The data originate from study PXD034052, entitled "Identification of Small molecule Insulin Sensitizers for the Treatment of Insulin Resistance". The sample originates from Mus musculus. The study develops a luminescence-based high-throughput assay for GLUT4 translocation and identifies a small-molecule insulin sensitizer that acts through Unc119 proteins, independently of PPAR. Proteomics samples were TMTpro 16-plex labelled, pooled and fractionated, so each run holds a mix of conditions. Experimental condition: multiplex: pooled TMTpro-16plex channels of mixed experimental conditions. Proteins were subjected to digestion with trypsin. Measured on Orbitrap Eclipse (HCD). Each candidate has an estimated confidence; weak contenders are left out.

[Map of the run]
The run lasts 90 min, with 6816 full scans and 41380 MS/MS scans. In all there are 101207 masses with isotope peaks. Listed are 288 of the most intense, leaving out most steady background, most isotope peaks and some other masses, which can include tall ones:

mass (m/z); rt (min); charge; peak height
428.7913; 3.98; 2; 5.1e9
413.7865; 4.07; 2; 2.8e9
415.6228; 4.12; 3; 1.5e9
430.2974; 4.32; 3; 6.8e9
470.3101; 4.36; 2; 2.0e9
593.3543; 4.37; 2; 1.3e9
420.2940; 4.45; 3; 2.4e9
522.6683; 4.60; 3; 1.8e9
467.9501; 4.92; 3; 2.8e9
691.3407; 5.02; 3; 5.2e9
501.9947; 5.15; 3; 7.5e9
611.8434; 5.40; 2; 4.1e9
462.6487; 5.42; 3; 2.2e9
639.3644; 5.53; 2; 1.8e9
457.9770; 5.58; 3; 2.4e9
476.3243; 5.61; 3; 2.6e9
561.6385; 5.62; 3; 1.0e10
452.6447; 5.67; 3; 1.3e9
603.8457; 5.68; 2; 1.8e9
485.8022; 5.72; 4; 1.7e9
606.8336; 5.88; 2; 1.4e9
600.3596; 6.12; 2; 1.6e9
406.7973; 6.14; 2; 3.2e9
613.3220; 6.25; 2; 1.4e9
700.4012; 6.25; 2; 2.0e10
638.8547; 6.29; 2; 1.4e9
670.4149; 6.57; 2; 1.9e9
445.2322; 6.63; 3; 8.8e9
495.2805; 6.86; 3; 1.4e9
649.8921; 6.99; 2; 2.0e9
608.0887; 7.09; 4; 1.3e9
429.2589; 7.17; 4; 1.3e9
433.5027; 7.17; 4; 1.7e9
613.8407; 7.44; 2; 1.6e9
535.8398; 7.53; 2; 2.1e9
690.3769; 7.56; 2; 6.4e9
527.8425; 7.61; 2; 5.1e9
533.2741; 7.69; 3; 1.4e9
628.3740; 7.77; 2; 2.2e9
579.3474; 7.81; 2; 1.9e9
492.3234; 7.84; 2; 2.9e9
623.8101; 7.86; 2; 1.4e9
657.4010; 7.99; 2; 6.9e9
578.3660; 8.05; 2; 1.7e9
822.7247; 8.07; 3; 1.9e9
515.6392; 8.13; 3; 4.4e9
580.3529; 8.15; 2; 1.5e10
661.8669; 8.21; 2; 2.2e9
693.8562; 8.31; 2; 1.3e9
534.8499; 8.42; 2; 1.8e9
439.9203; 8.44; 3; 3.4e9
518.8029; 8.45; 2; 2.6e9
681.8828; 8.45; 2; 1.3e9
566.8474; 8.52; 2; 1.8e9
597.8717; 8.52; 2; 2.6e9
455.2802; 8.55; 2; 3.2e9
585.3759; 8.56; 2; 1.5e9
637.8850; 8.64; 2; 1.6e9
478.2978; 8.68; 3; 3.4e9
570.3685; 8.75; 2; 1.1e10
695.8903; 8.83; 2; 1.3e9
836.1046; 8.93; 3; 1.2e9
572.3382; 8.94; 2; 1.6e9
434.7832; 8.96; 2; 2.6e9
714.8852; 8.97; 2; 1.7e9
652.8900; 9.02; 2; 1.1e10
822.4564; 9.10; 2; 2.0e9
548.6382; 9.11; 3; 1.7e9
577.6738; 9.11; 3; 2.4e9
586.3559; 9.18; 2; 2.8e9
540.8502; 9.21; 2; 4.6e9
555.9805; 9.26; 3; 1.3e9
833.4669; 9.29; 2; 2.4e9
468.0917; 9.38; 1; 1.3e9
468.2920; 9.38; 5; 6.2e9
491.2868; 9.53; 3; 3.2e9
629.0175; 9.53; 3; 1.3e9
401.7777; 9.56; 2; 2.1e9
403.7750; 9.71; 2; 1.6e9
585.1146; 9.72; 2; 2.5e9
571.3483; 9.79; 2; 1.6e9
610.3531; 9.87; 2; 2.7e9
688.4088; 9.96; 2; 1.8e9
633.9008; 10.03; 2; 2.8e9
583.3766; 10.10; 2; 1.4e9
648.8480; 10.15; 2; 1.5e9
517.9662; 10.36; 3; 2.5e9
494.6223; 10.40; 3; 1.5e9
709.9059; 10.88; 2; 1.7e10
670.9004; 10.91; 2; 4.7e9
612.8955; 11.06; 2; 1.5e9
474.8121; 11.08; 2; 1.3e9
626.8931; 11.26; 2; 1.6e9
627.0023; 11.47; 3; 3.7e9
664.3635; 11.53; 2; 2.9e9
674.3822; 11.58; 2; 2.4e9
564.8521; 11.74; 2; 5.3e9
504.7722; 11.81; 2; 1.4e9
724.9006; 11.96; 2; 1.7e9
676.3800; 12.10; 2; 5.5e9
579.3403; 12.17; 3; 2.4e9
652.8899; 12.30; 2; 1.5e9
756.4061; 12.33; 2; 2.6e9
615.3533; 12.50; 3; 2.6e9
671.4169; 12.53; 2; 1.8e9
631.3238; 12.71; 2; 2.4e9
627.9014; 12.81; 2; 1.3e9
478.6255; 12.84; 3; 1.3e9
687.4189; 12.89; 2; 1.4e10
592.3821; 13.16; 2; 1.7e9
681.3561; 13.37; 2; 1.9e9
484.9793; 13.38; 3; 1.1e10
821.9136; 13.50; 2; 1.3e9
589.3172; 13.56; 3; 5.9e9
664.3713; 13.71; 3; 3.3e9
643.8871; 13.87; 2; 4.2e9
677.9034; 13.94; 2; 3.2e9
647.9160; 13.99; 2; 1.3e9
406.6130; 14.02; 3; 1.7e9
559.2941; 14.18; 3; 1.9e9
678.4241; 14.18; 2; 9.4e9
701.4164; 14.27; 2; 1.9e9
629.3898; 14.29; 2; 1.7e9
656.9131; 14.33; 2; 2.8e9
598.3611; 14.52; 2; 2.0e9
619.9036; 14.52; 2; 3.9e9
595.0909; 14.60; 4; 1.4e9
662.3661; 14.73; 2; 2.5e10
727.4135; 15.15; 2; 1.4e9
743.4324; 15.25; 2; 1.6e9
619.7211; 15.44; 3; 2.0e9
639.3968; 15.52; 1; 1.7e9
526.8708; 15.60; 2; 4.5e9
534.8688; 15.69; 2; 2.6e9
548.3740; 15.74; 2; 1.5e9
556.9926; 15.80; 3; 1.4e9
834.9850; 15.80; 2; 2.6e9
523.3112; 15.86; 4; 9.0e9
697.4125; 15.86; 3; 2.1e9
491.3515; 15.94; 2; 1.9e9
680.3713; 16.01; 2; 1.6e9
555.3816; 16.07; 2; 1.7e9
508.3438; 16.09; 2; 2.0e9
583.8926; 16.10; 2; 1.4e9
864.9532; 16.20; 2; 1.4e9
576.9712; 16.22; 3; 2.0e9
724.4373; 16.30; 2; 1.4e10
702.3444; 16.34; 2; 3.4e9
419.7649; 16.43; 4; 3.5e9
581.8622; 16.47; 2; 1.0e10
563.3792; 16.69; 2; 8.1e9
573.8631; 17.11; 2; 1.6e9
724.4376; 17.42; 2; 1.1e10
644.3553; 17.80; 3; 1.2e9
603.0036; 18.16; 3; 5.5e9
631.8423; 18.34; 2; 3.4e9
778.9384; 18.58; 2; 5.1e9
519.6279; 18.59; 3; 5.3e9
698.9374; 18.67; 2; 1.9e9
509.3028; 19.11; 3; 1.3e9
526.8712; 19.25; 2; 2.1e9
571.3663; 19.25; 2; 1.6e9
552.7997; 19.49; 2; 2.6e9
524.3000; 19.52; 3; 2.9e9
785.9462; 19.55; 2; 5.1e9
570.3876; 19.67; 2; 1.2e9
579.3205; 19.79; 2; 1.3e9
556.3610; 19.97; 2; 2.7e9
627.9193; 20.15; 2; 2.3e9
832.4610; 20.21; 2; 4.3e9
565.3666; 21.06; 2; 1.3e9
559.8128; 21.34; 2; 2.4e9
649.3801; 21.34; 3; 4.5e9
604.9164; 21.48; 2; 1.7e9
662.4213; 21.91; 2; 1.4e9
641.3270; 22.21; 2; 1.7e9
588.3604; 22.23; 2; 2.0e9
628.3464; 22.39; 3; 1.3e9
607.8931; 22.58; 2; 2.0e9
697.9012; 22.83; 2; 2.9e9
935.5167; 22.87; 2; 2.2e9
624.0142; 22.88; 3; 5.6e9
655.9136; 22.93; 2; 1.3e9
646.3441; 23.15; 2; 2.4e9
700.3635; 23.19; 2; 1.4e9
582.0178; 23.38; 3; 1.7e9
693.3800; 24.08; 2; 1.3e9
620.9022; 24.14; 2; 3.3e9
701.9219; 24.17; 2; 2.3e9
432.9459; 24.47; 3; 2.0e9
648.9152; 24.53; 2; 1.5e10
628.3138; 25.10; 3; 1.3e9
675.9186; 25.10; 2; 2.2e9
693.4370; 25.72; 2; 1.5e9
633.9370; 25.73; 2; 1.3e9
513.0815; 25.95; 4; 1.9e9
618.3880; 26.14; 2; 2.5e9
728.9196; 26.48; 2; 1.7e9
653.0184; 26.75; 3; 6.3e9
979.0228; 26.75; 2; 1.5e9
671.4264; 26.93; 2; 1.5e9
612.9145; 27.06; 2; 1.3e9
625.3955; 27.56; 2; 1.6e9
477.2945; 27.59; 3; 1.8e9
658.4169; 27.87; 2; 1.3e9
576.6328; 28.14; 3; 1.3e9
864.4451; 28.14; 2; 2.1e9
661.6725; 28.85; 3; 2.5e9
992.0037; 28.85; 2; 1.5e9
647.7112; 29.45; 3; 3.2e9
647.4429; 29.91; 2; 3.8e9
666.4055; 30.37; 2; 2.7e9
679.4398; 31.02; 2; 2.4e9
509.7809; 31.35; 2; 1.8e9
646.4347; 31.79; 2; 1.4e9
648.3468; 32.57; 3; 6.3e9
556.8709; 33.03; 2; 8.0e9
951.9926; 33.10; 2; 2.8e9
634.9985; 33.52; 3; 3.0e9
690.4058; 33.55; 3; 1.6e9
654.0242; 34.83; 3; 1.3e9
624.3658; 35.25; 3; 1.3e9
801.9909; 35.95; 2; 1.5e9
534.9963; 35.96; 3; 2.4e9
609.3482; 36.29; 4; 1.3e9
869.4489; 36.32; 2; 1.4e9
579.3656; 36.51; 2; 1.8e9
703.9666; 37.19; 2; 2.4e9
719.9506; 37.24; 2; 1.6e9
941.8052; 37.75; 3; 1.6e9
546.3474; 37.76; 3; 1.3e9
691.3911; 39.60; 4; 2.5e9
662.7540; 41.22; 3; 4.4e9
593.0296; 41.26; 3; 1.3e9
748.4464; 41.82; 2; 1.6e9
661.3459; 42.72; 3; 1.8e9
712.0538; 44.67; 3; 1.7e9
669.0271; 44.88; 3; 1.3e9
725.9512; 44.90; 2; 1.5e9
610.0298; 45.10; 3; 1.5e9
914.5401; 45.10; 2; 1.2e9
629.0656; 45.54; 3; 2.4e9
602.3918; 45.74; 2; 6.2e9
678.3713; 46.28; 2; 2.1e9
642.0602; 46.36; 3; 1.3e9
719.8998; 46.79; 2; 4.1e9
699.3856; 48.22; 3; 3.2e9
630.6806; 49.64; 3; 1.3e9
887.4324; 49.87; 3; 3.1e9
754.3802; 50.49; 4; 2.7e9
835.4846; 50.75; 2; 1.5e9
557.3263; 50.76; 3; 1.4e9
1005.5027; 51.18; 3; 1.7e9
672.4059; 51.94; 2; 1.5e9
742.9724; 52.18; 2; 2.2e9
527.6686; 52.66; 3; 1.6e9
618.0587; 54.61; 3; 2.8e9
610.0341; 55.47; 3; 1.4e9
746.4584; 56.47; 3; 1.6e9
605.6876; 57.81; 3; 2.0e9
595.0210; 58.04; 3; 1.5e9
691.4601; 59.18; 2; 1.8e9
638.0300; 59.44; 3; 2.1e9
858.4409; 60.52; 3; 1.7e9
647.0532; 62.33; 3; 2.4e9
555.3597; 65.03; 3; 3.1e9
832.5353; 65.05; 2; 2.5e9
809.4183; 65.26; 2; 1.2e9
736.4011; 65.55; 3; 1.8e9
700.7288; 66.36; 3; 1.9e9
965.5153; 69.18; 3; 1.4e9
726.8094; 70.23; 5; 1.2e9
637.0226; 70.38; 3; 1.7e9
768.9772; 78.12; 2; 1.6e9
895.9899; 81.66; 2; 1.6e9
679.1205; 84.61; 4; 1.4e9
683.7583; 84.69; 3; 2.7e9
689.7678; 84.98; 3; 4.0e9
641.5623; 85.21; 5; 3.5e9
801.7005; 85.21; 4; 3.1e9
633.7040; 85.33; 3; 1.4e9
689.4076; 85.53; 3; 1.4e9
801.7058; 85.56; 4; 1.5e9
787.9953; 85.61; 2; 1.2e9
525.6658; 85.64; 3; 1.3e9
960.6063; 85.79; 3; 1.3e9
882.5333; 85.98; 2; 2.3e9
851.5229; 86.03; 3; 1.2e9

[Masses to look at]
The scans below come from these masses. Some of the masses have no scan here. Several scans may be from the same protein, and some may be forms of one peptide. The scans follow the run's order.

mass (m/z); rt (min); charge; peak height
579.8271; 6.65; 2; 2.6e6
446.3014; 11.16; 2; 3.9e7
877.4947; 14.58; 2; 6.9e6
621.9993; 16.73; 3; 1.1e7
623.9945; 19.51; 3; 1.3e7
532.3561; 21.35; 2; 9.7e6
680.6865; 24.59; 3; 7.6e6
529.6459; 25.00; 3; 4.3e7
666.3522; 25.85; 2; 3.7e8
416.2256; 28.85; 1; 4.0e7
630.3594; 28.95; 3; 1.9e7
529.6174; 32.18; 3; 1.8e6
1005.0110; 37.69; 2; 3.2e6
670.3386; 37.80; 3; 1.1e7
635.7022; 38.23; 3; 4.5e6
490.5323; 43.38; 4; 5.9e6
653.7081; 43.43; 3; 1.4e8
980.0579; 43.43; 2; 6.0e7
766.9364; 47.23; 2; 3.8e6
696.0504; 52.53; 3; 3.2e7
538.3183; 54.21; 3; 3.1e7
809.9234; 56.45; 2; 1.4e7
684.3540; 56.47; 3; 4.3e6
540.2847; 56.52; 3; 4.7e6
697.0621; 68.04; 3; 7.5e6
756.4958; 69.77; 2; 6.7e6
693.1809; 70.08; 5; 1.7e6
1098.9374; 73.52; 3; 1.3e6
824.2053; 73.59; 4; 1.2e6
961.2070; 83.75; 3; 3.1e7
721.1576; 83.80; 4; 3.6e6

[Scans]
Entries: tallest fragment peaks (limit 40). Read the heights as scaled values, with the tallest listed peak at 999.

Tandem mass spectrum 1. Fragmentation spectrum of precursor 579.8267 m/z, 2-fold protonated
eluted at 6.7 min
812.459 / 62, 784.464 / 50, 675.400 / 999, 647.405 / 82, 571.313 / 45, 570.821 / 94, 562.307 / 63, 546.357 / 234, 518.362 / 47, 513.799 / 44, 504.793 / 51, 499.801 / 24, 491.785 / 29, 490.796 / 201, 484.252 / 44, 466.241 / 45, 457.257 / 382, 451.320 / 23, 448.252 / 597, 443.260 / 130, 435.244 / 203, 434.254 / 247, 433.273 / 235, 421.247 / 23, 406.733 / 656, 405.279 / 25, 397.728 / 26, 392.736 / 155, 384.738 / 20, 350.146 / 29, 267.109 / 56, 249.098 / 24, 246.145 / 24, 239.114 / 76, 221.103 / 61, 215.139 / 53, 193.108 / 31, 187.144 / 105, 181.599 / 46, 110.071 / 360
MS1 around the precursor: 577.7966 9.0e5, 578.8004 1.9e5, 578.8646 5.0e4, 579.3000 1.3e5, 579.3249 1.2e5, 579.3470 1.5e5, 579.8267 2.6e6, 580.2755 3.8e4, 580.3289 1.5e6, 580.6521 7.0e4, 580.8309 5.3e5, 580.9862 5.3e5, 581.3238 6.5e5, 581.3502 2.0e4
First choice: [TMTpro]-QIEHTLN (confidence 0.95)
From: cAMP-dependent protein kinase catalytic subunit alpha (Prkaca, P05132) (or a close relative)
Matched peaks: 110.071 imm(H); 187.144 internal TL-CO; 215.139 internal TL; 221.103 internal HT-H2O; 239.114 internal HT; 246.145 y2+; 249.098 internal EH-H2O; 267.109 internal EH; 397.728 b4-H2O++; 405.279 a1+; 406.733 b4++; 433.273 b1+; 448.252 b5-H2O++; 457.257 b5++; 466.241 y4-H2O+; 484.252 y4+; 504.793 b6-H2O++; 513.799 b6++; 518.362 a2+; 546.357 b2+; 570.821 p-H2O++; 571.313 p-NH3++; 647.405 a3+; 675.400 b3+; 784.464 a4+; 812.459 b4+

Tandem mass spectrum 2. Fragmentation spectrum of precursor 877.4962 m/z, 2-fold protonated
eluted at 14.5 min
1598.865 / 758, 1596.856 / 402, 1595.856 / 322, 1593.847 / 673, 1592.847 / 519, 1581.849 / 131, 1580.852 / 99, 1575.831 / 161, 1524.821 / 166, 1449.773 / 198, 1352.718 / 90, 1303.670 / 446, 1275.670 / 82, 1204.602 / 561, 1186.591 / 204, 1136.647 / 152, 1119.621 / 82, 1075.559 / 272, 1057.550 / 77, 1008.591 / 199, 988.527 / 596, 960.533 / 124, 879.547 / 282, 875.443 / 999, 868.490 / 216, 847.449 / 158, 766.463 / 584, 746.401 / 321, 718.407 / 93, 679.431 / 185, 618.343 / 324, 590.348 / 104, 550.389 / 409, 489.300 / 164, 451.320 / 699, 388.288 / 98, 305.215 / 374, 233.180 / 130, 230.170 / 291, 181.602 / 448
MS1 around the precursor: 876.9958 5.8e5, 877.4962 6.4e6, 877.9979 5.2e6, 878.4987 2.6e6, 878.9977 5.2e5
First choice: [TMTpro]-PSEQEISEVK[TMTpro] (confidence 0.99)
From: Brefeldin A-inhibited guanine nucleotide-exchange protein 1 (Arfgef1, G3X9K3)
Matched peaks: 305.215 whole tag; 451.320 y1+; 489.300 b2+; 550.389 y2+; 590.348 a3+; 618.343 b3+; 679.431 y3+; 718.407 a4+; 746.401 b4+; 766.463 y4+; 847.449 a5+; 868.490 p-H2O++; 875.443 b5+; 879.547 y5+; 960.533 a6+; 988.527 b6+; 1008.591 y6+; 1057.550 b7-H2O+; 1075.559 b7+; 1119.621 y7-NH3+; 1136.647 y7+; 1186.591 b8-H2O+; 1204.602 b8+; 1275.670 a9+; 1303.670 b9+; 1352.718 y9+

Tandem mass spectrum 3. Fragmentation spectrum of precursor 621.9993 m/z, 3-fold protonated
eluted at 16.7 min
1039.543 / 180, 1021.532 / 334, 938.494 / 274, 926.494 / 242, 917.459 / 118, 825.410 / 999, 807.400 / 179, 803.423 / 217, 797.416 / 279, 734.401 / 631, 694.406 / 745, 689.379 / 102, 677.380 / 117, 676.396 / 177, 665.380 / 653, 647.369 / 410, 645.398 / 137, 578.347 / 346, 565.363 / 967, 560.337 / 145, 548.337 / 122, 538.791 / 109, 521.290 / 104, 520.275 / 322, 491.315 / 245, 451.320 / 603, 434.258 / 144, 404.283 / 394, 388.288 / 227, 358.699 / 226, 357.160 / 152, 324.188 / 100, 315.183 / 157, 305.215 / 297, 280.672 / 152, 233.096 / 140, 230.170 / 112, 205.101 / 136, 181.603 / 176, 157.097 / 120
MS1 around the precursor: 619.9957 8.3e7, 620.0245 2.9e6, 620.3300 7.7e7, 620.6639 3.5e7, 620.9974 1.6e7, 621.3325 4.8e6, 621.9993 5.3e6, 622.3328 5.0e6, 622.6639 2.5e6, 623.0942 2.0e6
First choice: [TMTpro]-VSSSC[Carbamidomethyl]LTMENK[TMTpro] (confidence 0.99)
From: Microtubule-actin cross-linking factor 1, isoforms 1/2/3/4 (Macf1, Q9QXZ0)
Matched peaks: 205.101 internal TM-CO; 233.096 internal TM; 305.215 whole tag; 404.283 b1+; 451.320 y1+; 491.315 b2+; 548.337 y2-NH3+; 560.337 b3-H2O+; 565.363 y2+; 578.347 b3+; 647.369 b4-H2O+; 665.380 b4+; 676.396 y3-H2O+; 677.380 y3-NH3+; 694.406 y3+; 797.416 a5+; 807.400 b5-H2O+; 825.410 b5+; 926.494 y5+; 938.494 b6+; 1021.532 b7-H2O+; 1039.543 b7+

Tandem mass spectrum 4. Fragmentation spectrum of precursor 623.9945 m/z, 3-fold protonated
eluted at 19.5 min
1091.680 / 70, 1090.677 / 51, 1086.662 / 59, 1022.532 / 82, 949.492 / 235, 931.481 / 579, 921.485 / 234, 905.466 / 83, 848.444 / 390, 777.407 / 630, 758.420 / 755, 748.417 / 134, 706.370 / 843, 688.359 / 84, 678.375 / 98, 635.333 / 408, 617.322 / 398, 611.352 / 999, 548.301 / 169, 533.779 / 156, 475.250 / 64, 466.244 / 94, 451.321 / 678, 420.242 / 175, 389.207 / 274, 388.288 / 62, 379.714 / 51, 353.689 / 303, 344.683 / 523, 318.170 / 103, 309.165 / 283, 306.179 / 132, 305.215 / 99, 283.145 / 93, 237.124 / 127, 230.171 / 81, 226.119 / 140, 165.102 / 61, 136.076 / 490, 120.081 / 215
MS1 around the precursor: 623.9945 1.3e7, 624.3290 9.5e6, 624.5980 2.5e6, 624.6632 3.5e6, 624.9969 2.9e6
First choice: [TMTpro]-DQSAAATYFC[Carbamidomethyl]K[TMTpro] (confidence 0.99)
From: Platelet-activating factor acetylhydrolase 2, cytoplasmic (Pafah2, Q8VDG7)
Matched peaks: 120.081 imm(F); 136.076 imm(Y); 305.215 whole tag; 306.179 y2++; 379.714 y3++; 420.242 b1+; 451.321 y1+; 548.301 b2+; 611.352 y2+; 617.322 b3-H2O+; 635.333 b3+; 678.375 a4+; 688.359 b4-H2O+; 706.370 b4+; 758.420 y3+; 777.407 b5+; 848.444 b6+; 921.485 y4+; 931.481 b7-H2O+; 949.492 b7+; 1022.532 y5+

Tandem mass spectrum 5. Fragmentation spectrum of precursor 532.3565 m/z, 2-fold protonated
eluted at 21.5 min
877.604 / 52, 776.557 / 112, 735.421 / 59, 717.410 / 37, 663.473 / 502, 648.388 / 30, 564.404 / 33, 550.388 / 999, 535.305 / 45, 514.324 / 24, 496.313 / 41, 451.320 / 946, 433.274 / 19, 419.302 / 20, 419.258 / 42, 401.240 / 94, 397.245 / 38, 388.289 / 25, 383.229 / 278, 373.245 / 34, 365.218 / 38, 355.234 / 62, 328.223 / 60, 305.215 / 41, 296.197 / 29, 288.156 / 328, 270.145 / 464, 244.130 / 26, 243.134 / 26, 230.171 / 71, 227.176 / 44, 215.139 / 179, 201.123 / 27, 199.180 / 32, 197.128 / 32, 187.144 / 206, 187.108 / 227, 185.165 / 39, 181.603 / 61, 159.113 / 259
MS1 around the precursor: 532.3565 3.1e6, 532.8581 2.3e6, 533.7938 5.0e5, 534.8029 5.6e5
First choice: SVTLLVK[TMTpro] (confidence 0.98)
From: T-complex protein 1 subunit zeta (Cct6a, P80317) (or a close relative)
Matched peaks: 159.113 a2+; 187.108 b2+; 187.144 internal TL-CO; 197.128 internal TL-H2O; 199.180 internal LL-CO; 201.123 internal VT; 215.139 internal TL; 227.176 internal LL; 270.145 b3-H2O+; 288.156 b3+; 305.215 whole tag; 328.223 internal TLL; 373.245 a4+; 383.229 b4-H2O+; 401.240 b4+; 451.320 y1+; 496.313 b5-H2O+; 514.324 b5+; 550.388 y2+; 663.473 y3+; 776.557 y4+; 877.604 y5+

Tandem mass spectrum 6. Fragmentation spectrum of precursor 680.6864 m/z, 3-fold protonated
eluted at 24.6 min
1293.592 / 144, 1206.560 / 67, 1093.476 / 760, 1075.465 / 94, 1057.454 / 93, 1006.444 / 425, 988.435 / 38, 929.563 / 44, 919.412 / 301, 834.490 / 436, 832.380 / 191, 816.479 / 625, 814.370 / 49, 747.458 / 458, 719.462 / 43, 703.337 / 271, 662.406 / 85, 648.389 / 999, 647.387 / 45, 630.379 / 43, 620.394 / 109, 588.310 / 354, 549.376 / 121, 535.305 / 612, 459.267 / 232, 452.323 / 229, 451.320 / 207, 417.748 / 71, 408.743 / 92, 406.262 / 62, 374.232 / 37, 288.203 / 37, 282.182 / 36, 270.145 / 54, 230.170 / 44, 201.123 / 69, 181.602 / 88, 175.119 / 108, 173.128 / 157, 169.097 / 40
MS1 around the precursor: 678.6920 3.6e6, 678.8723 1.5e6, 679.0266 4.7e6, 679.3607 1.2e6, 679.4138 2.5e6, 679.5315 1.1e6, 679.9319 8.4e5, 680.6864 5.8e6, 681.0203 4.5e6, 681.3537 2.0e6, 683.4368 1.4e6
First choice: [TMTpro]-TELVSISSSEDEGNLR (confidence 0.99)
From: Microtubule-actin cross-linking factor 1, isoforms 1/2/3/4 (Macf1, Q9QXZ0)
Matched peaks: 173.128 internal SI-CO; 175.119 y1+; 201.123 internal SI; 288.203 y2+; 406.262 b1+; 459.267 y4+; 535.305 b2+; 588.310 y5+; 620.394 a3+; 630.379 b3-H2O+; 648.389 b3+; 703.337 y6+; 719.462 a4+; 747.458 b4+; 814.370 y7-H2O+; 816.479 b5-H2O+; 832.380 y7+; 834.490 b5+; 919.412 y8+; 929.563 b6-H2O+; 988.435 y9-H2O+; 1006.444 y9+; 1075.465 y10-H2O+; 1093.476 y10+; 1206.560 y11+; 1293.592 y12+

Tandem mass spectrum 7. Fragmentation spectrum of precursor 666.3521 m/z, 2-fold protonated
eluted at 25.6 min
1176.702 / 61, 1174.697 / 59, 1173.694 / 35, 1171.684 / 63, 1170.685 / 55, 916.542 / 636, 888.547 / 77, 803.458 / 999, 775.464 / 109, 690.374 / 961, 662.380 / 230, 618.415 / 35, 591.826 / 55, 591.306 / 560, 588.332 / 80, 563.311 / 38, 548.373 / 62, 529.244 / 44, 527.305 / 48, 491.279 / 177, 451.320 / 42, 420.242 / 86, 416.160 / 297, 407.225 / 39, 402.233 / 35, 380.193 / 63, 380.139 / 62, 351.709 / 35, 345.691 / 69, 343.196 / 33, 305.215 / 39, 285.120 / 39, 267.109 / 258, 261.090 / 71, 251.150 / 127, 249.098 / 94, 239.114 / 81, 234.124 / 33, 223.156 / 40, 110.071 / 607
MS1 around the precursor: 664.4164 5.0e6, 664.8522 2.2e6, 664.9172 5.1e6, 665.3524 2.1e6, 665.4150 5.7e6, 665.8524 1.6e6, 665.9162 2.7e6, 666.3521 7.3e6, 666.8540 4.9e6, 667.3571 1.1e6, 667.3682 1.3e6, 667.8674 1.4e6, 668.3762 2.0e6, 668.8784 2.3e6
First choice: [TMTpro]-DGNVLLHEM (confidence 0.99)
From: T-complex protein 1 subunit zeta (Cct6a, P80317) (or a close relative)
Matched peaks: 110.071 imm(H); 223.156 internal LH-CO; 239.114 internal HE-CO; 249.098 internal HE-H2O; 251.150 internal LH; 261.090 y2-H2O+; 267.109 internal HE; 305.215 whole tag; 380.193 internal LHE; 416.160 y3+; 420.242 b1+; 527.305 b7++; 529.244 y4+; 563.311 a3+; 591.306 b3+; 591.826 b8++; 662.380 a4+; 690.374 b4+; 775.464 a5+; 803.458 b5+; 888.547 a6+; 916.542 b6+

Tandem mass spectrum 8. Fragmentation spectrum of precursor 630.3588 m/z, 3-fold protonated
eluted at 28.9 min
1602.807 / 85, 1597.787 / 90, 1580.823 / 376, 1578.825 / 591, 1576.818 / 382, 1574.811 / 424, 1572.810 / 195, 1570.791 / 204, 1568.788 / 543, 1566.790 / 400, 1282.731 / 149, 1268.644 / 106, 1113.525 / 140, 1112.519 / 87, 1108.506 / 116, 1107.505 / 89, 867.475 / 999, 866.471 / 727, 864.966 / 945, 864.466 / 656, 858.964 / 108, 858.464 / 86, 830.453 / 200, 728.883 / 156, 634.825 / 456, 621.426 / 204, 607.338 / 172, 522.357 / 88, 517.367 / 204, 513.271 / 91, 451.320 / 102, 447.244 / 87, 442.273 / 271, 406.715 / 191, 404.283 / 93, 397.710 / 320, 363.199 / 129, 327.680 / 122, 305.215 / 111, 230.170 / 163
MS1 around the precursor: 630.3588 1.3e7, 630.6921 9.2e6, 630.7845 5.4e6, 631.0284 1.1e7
First choice: [TMTpro]-STNPGISIGDVAK[TMTpro], carrying a sodium ion in place of a proton (+21.982 Da) at an undetermined site (confidence 0.40) / none of these (confidence 0.60)
From: High mobility group protein B3 (Hmgb3, O54879), if the peptide is right
Matched peaks: 305.215 whole tag; 451.320 y1+; 522.357 y2+; 607.338 b3+; 621.426 y3+; 1268.644 b10+; 1282.731 y10+

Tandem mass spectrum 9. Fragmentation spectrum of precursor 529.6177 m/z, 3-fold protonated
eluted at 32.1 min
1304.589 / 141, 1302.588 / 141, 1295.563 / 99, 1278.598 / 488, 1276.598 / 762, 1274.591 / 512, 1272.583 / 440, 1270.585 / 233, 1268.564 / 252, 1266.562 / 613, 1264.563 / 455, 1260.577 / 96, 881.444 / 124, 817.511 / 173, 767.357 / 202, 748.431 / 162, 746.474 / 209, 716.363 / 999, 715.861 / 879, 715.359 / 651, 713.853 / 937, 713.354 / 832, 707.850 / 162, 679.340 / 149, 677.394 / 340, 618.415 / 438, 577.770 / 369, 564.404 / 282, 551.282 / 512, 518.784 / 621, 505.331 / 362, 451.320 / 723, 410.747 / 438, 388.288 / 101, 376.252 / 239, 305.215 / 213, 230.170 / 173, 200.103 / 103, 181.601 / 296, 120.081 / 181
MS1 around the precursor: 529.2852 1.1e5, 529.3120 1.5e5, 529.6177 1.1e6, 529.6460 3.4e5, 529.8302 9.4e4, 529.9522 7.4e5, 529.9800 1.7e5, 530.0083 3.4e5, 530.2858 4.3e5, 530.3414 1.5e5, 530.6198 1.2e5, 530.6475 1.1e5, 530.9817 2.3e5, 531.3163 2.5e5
First choice: unidentified

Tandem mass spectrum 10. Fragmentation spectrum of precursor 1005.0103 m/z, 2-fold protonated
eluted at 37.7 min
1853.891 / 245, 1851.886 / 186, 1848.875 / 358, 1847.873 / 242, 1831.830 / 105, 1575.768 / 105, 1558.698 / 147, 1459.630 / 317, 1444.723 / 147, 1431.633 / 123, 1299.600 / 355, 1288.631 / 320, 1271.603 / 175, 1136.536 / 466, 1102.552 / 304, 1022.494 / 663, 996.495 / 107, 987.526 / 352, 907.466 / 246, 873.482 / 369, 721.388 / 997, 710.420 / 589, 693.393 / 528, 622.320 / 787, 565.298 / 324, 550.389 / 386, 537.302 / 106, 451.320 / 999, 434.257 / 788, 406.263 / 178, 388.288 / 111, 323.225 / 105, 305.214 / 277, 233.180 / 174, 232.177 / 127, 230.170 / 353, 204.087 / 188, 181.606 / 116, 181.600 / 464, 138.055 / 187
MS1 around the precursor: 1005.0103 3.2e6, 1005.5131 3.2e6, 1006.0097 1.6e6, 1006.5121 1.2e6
First choice: [TMTpro]-EMGVWDNYC[Carbamidomethyl]VK[TMTpro] (confidence 0.99)
From: T-complex protein 1 subunit zeta (Cct6a, P80317)
Matched peaks: 305.214 whole tag; 406.263 a1+; 434.257 b1+; 451.320 y1+; 537.302 a2+; 550.389 y2+; 565.298 b2+; 622.320 b3+; 693.393 y3-NH3+; 710.420 y3+; 721.388 b4+; 873.482 y4+; 907.466 b5+; 987.526 y5+; 996.495 p-NH3++; 1022.494 b6+; 1102.552 y6+; 1136.536 b7+; 1271.603 y7-NH3+; 1288.631 y7+; 1299.600 b8+; 1431.633 a9+; 1444.723 y9+; 1459.630 b9+; 1558.698 b10+; 1575.768 y10+

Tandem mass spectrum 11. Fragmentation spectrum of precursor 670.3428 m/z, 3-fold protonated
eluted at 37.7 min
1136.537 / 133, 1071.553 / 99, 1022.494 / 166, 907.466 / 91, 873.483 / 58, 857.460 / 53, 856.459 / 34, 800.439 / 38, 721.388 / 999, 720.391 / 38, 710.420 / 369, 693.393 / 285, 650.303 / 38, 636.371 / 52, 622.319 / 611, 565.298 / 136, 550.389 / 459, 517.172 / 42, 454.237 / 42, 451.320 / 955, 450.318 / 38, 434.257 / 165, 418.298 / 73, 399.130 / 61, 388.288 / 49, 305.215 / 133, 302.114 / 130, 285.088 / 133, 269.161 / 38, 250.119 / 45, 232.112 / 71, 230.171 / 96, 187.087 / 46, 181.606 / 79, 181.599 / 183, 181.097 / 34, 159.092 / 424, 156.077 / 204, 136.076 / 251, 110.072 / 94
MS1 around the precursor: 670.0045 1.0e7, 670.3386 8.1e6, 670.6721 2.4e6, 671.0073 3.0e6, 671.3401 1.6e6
The same neutral mass as scan 10, in a different charge state and at about the same time. Recurring here: scan 10's b4+, b5+, b6+, b7+, y1+, y2+, y3+ and y4+.
First choice: [TMTpro]-EMGVWDNYC[Carbamidomethyl]VK[TMTpro] (confidence 0.99)
From: T-complex protein 1 subunit zeta (Cct6a, P80317)
Matched peaks: 136.076 imm(Y); 159.092 imm(W); 302.114 internal WD; 305.215 whole tag; 434.257 b1+; 451.320 y1+; 550.389 y2+; 565.298 b2+; 622.319 b3+; 693.393 y3-NH3+; 710.420 y3+; 721.388 b4+; 856.459 y4-NH3+; 873.483 y4+; 907.466 b5+; 1022.494 b6+; 1136.537 b7+

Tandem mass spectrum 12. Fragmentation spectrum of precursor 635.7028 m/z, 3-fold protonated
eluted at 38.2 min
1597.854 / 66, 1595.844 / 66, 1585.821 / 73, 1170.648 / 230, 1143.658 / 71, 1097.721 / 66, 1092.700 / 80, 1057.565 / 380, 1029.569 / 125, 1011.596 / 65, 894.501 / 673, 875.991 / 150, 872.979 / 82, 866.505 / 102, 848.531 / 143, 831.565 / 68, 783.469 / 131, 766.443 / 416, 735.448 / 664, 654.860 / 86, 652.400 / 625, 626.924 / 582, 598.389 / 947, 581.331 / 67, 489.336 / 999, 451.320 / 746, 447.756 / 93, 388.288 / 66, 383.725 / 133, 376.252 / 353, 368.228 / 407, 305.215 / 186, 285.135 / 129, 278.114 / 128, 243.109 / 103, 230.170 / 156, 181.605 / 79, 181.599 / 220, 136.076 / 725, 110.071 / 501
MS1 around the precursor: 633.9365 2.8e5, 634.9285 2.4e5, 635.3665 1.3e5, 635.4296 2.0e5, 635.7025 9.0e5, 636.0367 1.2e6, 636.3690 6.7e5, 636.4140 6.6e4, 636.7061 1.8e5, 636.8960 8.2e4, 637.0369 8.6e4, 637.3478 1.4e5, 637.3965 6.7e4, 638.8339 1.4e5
First choice: [TMTpro]-ALYNQYIHFK[TMTpro] (confidence 0.99)
From: Microtubule-actin cross-linking factor 1, isoforms 1/2/3/4 (Macf1, Q9QXZ0)
Matched peaks: 110.071 imm(H); 136.076 imm(Y); 243.109 internal NQ; 278.114 internal YN; 285.135 internal HF; 305.215 whole tag; 368.228 y3++; 376.252 b1+; 451.320 y1+; 489.336 b2+; 598.389 y2+; 652.400 b3+; 735.448 y3+; 766.443 b4+; 848.531 y4+; 866.505 a5+; 894.501 b5+; 1011.596 y5+; 1029.569 a6+; 1057.565 b6+; 1170.648 b7+

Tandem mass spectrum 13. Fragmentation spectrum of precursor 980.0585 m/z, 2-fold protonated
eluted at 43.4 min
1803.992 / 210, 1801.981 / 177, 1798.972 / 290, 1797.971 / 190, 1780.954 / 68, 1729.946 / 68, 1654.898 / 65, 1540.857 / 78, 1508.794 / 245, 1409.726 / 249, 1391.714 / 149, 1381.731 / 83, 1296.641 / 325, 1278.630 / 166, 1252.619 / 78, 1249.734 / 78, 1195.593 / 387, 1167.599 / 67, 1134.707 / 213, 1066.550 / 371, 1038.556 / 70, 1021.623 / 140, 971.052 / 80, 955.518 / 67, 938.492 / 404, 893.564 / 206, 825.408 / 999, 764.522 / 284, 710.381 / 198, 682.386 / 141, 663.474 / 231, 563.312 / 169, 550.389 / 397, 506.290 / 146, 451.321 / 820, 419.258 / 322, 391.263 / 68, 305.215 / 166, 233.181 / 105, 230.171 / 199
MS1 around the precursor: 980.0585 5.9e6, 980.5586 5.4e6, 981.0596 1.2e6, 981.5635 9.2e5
First choice: [TMTpro]-NSGFDLQETLVK[TMTpro] (confidence 0.99)
From: T-complex protein 1 subunit zeta (Cct6a, P80317)
Matched peaks: 305.215 whole tag; 391.263 a1+; 419.258 b1+; 451.321 y1+; 506.290 b2+; 550.389 y2+; 563.312 b3+; 663.474 y3+; 682.386 a4+; 710.381 b4+; 764.522 y4+; 825.408 b5+; 893.564 y5+; 938.492 b6+; 971.052 p-H2O++; 1021.623 y6+; 1038.556 a7+; 1066.550 b7+; 1134.707 y7+; 1167.599 a8+; 1195.593 b8+; 1249.734 y8+; 1278.630 b9-H2O+; 1296.641 b9+; 1381.731 a10+; 1391.714 b10-H2O+; 1409.726 b10+; 1508.794 b11+; 1540.857 y11+

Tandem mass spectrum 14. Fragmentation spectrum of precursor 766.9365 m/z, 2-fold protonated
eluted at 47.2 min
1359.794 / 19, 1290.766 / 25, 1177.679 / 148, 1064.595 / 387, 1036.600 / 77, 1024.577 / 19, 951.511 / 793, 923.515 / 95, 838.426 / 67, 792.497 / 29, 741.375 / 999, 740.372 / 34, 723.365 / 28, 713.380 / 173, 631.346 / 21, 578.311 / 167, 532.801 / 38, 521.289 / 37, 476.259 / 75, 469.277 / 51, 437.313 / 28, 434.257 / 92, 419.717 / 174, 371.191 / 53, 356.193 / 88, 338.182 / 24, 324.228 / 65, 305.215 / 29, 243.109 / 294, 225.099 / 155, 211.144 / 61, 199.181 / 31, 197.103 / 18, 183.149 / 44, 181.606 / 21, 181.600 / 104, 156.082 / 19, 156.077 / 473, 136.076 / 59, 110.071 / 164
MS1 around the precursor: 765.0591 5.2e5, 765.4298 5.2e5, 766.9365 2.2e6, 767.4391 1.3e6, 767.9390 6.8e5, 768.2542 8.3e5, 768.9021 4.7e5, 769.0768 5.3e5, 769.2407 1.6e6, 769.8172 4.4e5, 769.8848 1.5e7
First choice: [TMTpro]-ESGYPLIILSH (confidence 0.99)
From: Platelet-activating factor acetylhydrolase 2, cytoplasmic (Pafah2, Q8VDG7)
Matched peaks: 110.071 imm(H); 136.076 imm(Y); 156.077 y1+; 183.149 internal PL-CO; 211.144 internal PL; 225.099 y2-H2O+; 243.109 y2+; 305.215 whole tag; 324.228 internal PLI; 338.182 y3-H2O+; 356.193 y3+; 434.257 b1+; 437.313 internal PLII; 469.277 y4+; 521.289 b2+; 578.311 b3+; 713.380 a4+; 723.365 b4-H2O+; 741.375 b4+; 792.497 y7+; 838.426 b5+; 923.515 a6+; 951.511 b6+; 1036.600 a7+; 1064.595 b7+; 1177.679 b8+; 1290.766 b9+; 1359.794 b10-H2O+

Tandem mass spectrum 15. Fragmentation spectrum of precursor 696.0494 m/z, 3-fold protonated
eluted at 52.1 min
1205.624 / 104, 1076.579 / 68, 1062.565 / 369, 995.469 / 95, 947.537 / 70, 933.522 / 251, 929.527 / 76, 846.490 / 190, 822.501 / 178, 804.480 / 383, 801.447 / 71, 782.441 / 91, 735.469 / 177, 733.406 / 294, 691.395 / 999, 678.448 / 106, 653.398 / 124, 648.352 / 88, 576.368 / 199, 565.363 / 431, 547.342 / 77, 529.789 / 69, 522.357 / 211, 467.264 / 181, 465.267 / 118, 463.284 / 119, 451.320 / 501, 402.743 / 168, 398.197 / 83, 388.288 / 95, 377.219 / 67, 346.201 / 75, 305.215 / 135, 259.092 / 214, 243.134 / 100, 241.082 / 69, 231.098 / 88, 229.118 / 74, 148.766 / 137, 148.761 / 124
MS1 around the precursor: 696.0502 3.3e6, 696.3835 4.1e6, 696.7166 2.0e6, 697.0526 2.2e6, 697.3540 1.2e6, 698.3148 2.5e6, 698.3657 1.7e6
First choice: [TMTpro]-SAIDLEEMASGLNK[TMTpro] (confidence 0.99)
From: Signal recognition particle subunit SRP54 (Srp54, P14576)
Matched peaks: 229.118 internal ID; 231.098 internal EE-CO; 241.082 internal EE-H2O; 243.134 internal LE; 259.092 internal EE; 305.215 whole tag; 451.320 y1+; 463.284 b2+; 565.363 y2+; 576.368 b3+; 678.448 y3+; 691.395 b4+; 735.469 y4+; 804.480 b5+; 822.501 y5+; 933.522 b6+; 1062.565 b7+

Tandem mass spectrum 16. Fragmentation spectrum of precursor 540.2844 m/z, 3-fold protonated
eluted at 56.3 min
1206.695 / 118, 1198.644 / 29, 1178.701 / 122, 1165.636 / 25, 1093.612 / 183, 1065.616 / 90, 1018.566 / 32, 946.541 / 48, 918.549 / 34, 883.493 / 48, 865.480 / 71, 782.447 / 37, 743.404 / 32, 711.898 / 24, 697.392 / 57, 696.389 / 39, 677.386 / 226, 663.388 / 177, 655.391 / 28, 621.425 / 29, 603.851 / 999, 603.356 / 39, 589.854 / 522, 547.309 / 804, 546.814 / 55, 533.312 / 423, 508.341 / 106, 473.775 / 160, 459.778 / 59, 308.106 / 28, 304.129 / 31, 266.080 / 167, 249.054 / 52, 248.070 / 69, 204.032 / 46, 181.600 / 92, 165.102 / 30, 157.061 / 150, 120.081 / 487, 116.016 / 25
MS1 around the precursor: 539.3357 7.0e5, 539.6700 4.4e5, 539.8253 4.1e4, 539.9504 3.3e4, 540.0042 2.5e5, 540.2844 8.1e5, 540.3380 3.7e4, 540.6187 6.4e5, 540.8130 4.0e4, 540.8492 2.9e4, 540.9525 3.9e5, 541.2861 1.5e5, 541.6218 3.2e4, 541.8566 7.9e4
First choice: [TMTpro]-RPPSGFFLFC[Carbamidomethyl]S (confidence 0.75) / none of these (confidence 0.25)
From: High mobility group protein B3 (Hmgb3, O54879), if the peptide is right
Matched peaks: 120.081 imm(F); 248.070 y2-H2O+; 266.080 y2+; 308.106 internal FC[Carbamidomethyl]; 473.775 b6++; 547.309 b7++; 603.851 b8++; 677.386 b9++; 782.447 b5-NH3+; 918.549 a6+; 946.541 b6+; 1065.616 a7+; 1093.612 b7+; 1178.701 a8+; 1206.695 b8+

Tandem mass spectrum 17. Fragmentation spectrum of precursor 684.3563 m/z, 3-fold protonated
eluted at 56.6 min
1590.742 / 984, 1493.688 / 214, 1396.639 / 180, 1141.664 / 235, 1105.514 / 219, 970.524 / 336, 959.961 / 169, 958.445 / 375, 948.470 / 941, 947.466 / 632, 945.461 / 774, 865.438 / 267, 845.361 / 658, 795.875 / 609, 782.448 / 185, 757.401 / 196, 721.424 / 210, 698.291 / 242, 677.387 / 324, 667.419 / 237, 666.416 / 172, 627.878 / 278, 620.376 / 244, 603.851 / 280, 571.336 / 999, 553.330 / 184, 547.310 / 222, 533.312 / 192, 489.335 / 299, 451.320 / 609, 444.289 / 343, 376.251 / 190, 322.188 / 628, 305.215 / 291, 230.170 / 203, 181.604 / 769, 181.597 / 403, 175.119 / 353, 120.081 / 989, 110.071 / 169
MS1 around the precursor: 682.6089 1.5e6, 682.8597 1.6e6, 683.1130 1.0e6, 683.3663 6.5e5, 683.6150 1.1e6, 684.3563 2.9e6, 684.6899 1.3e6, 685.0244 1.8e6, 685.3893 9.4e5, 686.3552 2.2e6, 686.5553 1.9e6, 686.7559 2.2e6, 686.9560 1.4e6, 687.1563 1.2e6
First choice: [TMTpro]-RPPSGFFLFC[Carbamidomethyl]SEFR (confidence 0.99)
From: High mobility group protein B3 (Hmgb3, O54879)
Matched peaks: 120.081 imm(F); 175.119 y1+; 305.215 whole tag; 322.188 y2+; 547.310 b7++; 603.851 b8++; 677.387 b9++; 698.291 y5+; 757.401 b10++; 782.448 b5-NH3+; 795.875 y13++; 845.361 y6+; 865.438 b12++; 958.445 y7+; 1105.514 y8+; 1396.639 y11+; 1493.688 y12+; 1590.742 y13+

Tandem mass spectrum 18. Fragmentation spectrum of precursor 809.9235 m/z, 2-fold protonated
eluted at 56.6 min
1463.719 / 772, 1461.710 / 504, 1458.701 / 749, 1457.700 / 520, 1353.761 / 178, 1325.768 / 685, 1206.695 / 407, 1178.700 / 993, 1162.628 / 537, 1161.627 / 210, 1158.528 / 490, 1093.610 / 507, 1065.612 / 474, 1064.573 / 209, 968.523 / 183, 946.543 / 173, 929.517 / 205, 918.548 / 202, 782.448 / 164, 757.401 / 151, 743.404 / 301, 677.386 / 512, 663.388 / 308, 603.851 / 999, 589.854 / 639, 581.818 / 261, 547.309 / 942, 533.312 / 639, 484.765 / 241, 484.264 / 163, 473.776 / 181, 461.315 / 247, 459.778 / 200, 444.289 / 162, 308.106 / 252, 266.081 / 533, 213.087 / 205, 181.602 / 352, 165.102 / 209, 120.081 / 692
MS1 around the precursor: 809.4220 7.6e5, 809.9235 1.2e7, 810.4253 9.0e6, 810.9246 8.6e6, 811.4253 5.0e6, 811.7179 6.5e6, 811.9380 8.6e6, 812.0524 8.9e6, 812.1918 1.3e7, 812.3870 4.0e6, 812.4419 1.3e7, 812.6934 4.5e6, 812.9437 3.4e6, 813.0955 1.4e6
Compared with scan 17, this peptide measures about 432.21 Da lighter. The two peak together, so the shorter may have broken off the longer in the ion source. The peaks in common include scan 17's b7++, b8++, b9++ and b10++. Shifted by that mass: scan 17's y5+ to 266.081 (y2+ here), y13+ to 1158.528 (y10+ here).
First choice: [TMTpro]-RPPSGFFLFC[Carbamidomethyl]S (confidence 0.99)
From: High mobility group protein B3 (Hmgb3, O54879)
Matched peaks: 120.081 imm(F); 266.081 y2+; 461.315 b1+; 473.776 b6++; 547.309 b7++; 603.851 b8++; 677.386 b9++; 757.401 b10++; 782.448 b5-NH3+; 918.548 a6+; 929.517 b6-NH3+; 946.543 b6+; 1065.612 a7+; 1093.610 b7+; 1158.528 y10+; 1178.700 a8+; 1206.695 b8+; 1325.768 a9+; 1353.761 b9+

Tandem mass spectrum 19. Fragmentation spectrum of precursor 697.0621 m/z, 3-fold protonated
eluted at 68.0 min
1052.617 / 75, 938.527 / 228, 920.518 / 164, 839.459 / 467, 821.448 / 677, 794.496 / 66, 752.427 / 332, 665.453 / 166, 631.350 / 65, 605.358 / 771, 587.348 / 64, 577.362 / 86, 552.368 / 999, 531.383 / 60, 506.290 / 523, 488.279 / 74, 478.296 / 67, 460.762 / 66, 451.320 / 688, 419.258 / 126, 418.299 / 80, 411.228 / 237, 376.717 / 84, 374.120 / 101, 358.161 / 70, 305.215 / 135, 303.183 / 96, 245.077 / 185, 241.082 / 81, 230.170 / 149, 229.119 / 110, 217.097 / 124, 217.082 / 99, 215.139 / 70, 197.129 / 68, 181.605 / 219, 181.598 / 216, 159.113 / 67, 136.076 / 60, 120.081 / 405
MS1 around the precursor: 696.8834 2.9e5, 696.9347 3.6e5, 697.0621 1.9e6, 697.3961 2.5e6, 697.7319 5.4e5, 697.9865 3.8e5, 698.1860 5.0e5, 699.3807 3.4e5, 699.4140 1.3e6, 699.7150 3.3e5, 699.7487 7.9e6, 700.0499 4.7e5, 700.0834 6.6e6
First choice: [TMTpro]-NSVFSVLDEEITK[TMTpro] (confidence 0.99)
From: Microtubule-actin cross-linking factor 1, isoforms 1/2/3/4 (Macf1, Q9QXZ0)
Matched peaks: 120.081 imm(F); 197.129 internal IT-H2O; 215.139 internal IT; 217.082 internal DE-CO; 229.119 internal LD; 245.077 internal DE; 305.215 whole tag; 358.161 internal LDE; 374.120 internal DEE; 419.258 b1+; 451.320 y1+; 478.296 a2+; 488.279 b2-H2O+; 506.290 b2+; 552.368 y2+; 577.362 a3+; 587.348 b3-H2O+; 605.358 b3+; 665.453 y3+; 752.427 b4+; 794.496 y4+; 821.448 b5-H2O+; 839.459 b5+; 920.518 b6-H2O+; 938.527 b6+

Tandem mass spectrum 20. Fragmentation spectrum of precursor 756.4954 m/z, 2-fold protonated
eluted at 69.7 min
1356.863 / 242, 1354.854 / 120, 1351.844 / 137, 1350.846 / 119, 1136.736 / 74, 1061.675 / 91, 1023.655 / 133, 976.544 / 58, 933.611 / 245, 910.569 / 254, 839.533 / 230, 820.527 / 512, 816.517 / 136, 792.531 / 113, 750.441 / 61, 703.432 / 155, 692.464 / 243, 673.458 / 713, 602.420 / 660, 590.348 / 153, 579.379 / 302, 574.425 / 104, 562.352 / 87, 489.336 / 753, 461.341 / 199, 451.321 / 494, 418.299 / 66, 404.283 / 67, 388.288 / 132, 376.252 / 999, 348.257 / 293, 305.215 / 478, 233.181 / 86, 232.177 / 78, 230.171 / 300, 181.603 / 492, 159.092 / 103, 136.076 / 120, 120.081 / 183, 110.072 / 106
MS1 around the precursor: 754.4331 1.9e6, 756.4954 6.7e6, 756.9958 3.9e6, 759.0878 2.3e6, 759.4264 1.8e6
First choice: [TMTpro]-AILAFLQK[TMTpro] (confidence 0.99)
From: Platelet-activating factor acetylhydrolase 2, cytoplasmic (Pafah2, Q8VDG7)
Matched peaks: 120.081 imm(F); 305.215 whole tag; 348.257 a1+; 376.252 b1+; 451.321 y1+; 461.341 a2+; 489.336 b2+; 562.352 y2-NH3+; 574.425 a3+; 579.379 y2+; 602.420 b3+; 673.458 b4+; 692.464 y3+; 792.531 a5+; 820.527 b5+; 839.533 y4+; 910.569 y5+; 933.611 b6+; 1023.655 y6+; 1061.675 b7+; 1136.736 y7+

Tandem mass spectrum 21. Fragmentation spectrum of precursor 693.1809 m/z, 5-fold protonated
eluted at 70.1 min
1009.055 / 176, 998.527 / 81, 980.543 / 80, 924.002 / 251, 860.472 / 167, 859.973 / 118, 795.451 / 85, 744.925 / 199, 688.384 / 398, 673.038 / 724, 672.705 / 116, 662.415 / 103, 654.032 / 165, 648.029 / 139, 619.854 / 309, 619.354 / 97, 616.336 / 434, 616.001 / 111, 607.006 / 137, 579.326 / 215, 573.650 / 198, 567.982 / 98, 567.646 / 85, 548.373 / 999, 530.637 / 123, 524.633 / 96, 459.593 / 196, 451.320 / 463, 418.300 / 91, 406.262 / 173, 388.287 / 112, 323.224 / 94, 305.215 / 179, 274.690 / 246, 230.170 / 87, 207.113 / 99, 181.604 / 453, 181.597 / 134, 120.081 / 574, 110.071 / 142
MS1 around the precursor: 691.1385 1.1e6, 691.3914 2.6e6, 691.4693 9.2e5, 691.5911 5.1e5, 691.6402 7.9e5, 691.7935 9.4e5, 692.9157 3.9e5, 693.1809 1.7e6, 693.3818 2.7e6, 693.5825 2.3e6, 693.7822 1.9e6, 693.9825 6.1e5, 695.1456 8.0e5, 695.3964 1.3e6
First choice: none found

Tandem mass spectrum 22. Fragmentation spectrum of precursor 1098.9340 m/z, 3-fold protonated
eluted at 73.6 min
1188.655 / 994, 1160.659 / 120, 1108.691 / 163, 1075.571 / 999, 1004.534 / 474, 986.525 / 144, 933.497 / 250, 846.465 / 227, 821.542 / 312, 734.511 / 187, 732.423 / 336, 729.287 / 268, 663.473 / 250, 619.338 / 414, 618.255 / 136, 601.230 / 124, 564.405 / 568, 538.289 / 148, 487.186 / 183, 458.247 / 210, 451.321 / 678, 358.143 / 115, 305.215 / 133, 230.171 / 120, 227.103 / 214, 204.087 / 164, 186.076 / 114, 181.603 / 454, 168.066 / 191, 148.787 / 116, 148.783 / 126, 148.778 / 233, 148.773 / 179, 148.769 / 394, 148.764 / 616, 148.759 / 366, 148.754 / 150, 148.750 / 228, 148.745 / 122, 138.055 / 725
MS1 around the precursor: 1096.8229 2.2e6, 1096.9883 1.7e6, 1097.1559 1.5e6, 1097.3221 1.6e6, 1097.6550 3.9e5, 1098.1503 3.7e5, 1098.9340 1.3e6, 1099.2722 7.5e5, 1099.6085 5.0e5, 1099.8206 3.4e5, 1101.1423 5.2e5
First choice: [TMTpro]-GEQINSAALPEMEN[Deamidated]QVAVSSLSAVIK[TMTpro] (confidence 0.50) / [TMTpro]-GEQINSAALPEMENQVAVSSLSAVIK[TMTpro] picked at isotope +1 (confidence 0.25) / [TMTpro]-GEQINSAALPEMENQ[Deamidated]VAVSSLSAVIK[TMTpro] (confidence 0.15)
From: DNA mismatch repair protein Msh2 (Msh2, P43247)
Matched peaks, taking the likeliest candidate: 227.103 internal PE; 305.215 whole tag; 358.143 internal PEM; 451.321 y1+; 487.186 internal PEME; 564.405 y2+; 619.338 b3+; 663.473 y3+; 732.423 b4+; 734.511 y4+; 821.542 y5+; 846.465 b5+; 933.497 b6+; 986.525 b7-H2O+; 1004.534 b7+; 1075.571 b8+; 1108.691 y8+; 1160.659 a9+; 1188.655 b9+

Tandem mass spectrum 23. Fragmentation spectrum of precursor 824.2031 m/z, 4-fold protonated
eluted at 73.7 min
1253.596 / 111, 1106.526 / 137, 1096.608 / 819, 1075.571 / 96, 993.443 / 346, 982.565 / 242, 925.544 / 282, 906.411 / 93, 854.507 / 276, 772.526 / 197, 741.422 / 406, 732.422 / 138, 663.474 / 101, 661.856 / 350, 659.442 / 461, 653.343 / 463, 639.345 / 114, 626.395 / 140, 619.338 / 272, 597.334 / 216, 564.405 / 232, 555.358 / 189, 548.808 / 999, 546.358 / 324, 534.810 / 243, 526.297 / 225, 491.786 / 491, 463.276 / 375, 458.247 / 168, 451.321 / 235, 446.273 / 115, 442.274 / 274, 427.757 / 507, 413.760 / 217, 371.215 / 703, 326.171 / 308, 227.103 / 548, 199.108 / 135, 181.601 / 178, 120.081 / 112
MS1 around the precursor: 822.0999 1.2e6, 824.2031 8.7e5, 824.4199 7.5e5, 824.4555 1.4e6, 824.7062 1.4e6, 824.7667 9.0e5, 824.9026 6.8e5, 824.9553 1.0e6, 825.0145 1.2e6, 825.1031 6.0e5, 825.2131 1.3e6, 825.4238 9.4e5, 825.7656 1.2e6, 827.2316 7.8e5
First choice: [TMTpro]-GEQINSAALPEMENQVAVSSLSAVIK[TMTpro] (confidence 0.60) / none of these (confidence 0.40)
From: DNA mismatch repair protein Msh2 (Msh2, P43247), if the peptide is right
Matched peaks: 451.321 y1+; 564.405 y2+; 619.338 b3+; 663.474 y3+; 732.422 b4+; 1075.571 b8+
Likely also present: [TMTpro]-GLAILSETEFLSC[Carbamidomethyl]ANDASIR (3+), giving 446.273 y4+; 546.358 b3+; 659.442 b4+; 772.526 b5+; 906.411 y8+; 993.443 y9+; 1106.526 y10+; 1253.596 y11+

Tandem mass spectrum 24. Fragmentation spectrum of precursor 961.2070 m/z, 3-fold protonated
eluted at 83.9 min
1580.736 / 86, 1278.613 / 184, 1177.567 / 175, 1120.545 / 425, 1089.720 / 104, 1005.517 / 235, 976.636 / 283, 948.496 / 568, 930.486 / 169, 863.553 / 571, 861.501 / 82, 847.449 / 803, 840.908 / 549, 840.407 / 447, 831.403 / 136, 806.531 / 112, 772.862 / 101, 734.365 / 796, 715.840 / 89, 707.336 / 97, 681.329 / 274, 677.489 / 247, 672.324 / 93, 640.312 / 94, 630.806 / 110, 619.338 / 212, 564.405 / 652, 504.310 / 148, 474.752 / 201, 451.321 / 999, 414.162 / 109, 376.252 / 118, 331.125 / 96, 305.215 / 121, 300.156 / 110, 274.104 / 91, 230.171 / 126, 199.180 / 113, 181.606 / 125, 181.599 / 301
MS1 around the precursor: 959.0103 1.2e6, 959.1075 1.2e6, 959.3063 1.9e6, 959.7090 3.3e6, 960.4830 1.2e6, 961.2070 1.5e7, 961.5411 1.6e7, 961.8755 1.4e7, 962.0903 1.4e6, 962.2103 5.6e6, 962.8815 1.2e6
First choice: [TMTpro]-AQDDITGDGTTSNVLIIGELLK[TMTpro] (confidence 0.99)
From: T-complex protein 1 subunit zeta (Cct6a, P80317)
Matched peaks: 274.104 internal TGD; 300.156 internal IGE; 305.215 whole tag; 331.125 internal TGDG; 376.252 b1+; 451.321 y1+; 504.310 b2+; 564.405 y2+; 619.338 b3+; 677.489 y3+; 734.365 b4+; 806.531 y4+; 847.449 b5+; 863.553 y5+; 930.486 b6-H2O+; 948.496 b6+; 976.636 y6+; 1005.517 b7+; 1089.720 y7+; 1120.545 b8+; 1177.567 b9+; 1278.613 b10+; 1580.736 b13+

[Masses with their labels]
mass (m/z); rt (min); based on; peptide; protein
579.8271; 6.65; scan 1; [TMTpro]-QIEHTLN; Prkaca (or a close relative)
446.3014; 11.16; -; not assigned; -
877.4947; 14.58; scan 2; [TMTpro]-PSEQEISEVK[TMTpro]; Arfgef1
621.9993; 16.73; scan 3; [TMTpro]-VSSSC[Carbamidomethyl]LTMENK[TMTpro]; Macf1
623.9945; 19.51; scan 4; [TMTpro]-DQSAAATYFC[Carbamidomethyl]K[TMTpro]; Pafah2
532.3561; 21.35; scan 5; SVTLLVK[TMTpro]; Cct6a (or a close relative)
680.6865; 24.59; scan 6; [TMTpro]-TELVSISSSEDEGNLR; Macf1
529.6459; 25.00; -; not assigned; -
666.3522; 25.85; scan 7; [TMTpro]-DGNVLLHEM; Cct6a (or a close relative)
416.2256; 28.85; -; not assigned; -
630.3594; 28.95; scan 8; [TMTpro]-STNPGISIGDVAK[TMTpro] plus a sodium ion in place of a proton (+21.982 Da), site not determined (only a guess); Hmgb3, if the peptide is right
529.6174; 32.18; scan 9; not assigned; -
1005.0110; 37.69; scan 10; [TMTpro]-EMGVWDNYC[Carbamidomethyl]VK[TMTpro]; Cct6a
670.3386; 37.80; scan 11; [TMTpro]-EMGVWDNYC[Carbamidomethyl]VK[TMTpro]; Cct6a
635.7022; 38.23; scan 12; [TMTpro]-ALYNQYIHFK[TMTpro]; Macf1
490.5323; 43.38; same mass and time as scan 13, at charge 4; [TMTpro]-NSGFDLQETLVK[TMTpro]; Cct6a
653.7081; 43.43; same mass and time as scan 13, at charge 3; [TMTpro]-NSGFDLQETLVK[TMTpro]; Cct6a
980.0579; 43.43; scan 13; [TMTpro]-NSGFDLQETLVK[TMTpro]; Cct6a
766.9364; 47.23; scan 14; [TMTpro]-ESGYPLIILSH; Pafah2
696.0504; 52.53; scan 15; [TMTpro]-SAIDLEEMASGLNK[TMTpro]; Srp54
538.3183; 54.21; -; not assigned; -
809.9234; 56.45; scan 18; [TMTpro]-RPPSGFFLFC[Carbamidomethyl]S; Hmgb3
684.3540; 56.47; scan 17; [TMTpro]-RPPSGFFLFC[Carbamidomethyl]SEFR; Hmgb3
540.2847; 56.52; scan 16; [TMTpro]-RPPSGFFLFC[Carbamidomethyl]S (uncertain); Hmgb3, if the peptide is right
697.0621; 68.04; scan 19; [TMTpro]-NSVFSVLDEEITK[TMTpro]; Macf1
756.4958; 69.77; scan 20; [TMTpro]-AILAFLQK[TMTpro]; Pafah2
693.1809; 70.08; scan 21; not assigned; -
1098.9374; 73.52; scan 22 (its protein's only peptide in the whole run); [TMTpro]-GEQINSAALPEMEN[Deamidated]QVAVSSLSAVIK[TMTpro] (uncertain); Msh2 (rests on one peptide)
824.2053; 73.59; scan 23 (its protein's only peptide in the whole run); [TMTpro]-GEQINSAALPEMENQVAVSSLSAVIK[TMTpro] (uncertain); Msh2, if the peptide is right (rests on one peptide)
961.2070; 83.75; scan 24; [TMTpro]-AQDDITGDGTTSNVLIIGELLK[TMTpro]; Cct6a
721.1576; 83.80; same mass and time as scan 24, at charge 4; [TMTpro]-AQDDITGDGTTSNVLIIGELLK[TMTpro]; Cct6a

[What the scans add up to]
- Scans 3, 6, 12 and 19: 4 peptides of Microtubule-actin cross-linking factor 1, isoforms 1/2/3/4 (Macf1, Q9QXZ0). These scans cover residues 351-360, 572-587, 1211-1223 and 5071-5081 of its 7354 residues.
- Scans 4, 14 and 20: 3 peptides of Platelet-activating factor acetylhydrolase 2, cytoplasmic (Pafah2, Q8VDG7). These scans cover residues 97-107, 137-147 and 350-357 of its 390 residues.
- Scans 5, 7, 10, 11, 13 and 24: 5 peptides of T-complex protein 1 subunit zeta (Cct6a, P80317). These scans cover residues 59-67, 83-104, 371-377, 454-465 and 491-501 of its 531 residues. 2 of the peptides could also come from a close relative.
- Scans 17 and 18: 2 peptides of High mobility group protein B3 (Hmgb3, O54879). These scans cover residues 95-108 of its 200 residues. Scans 8 and 16 may belong here too.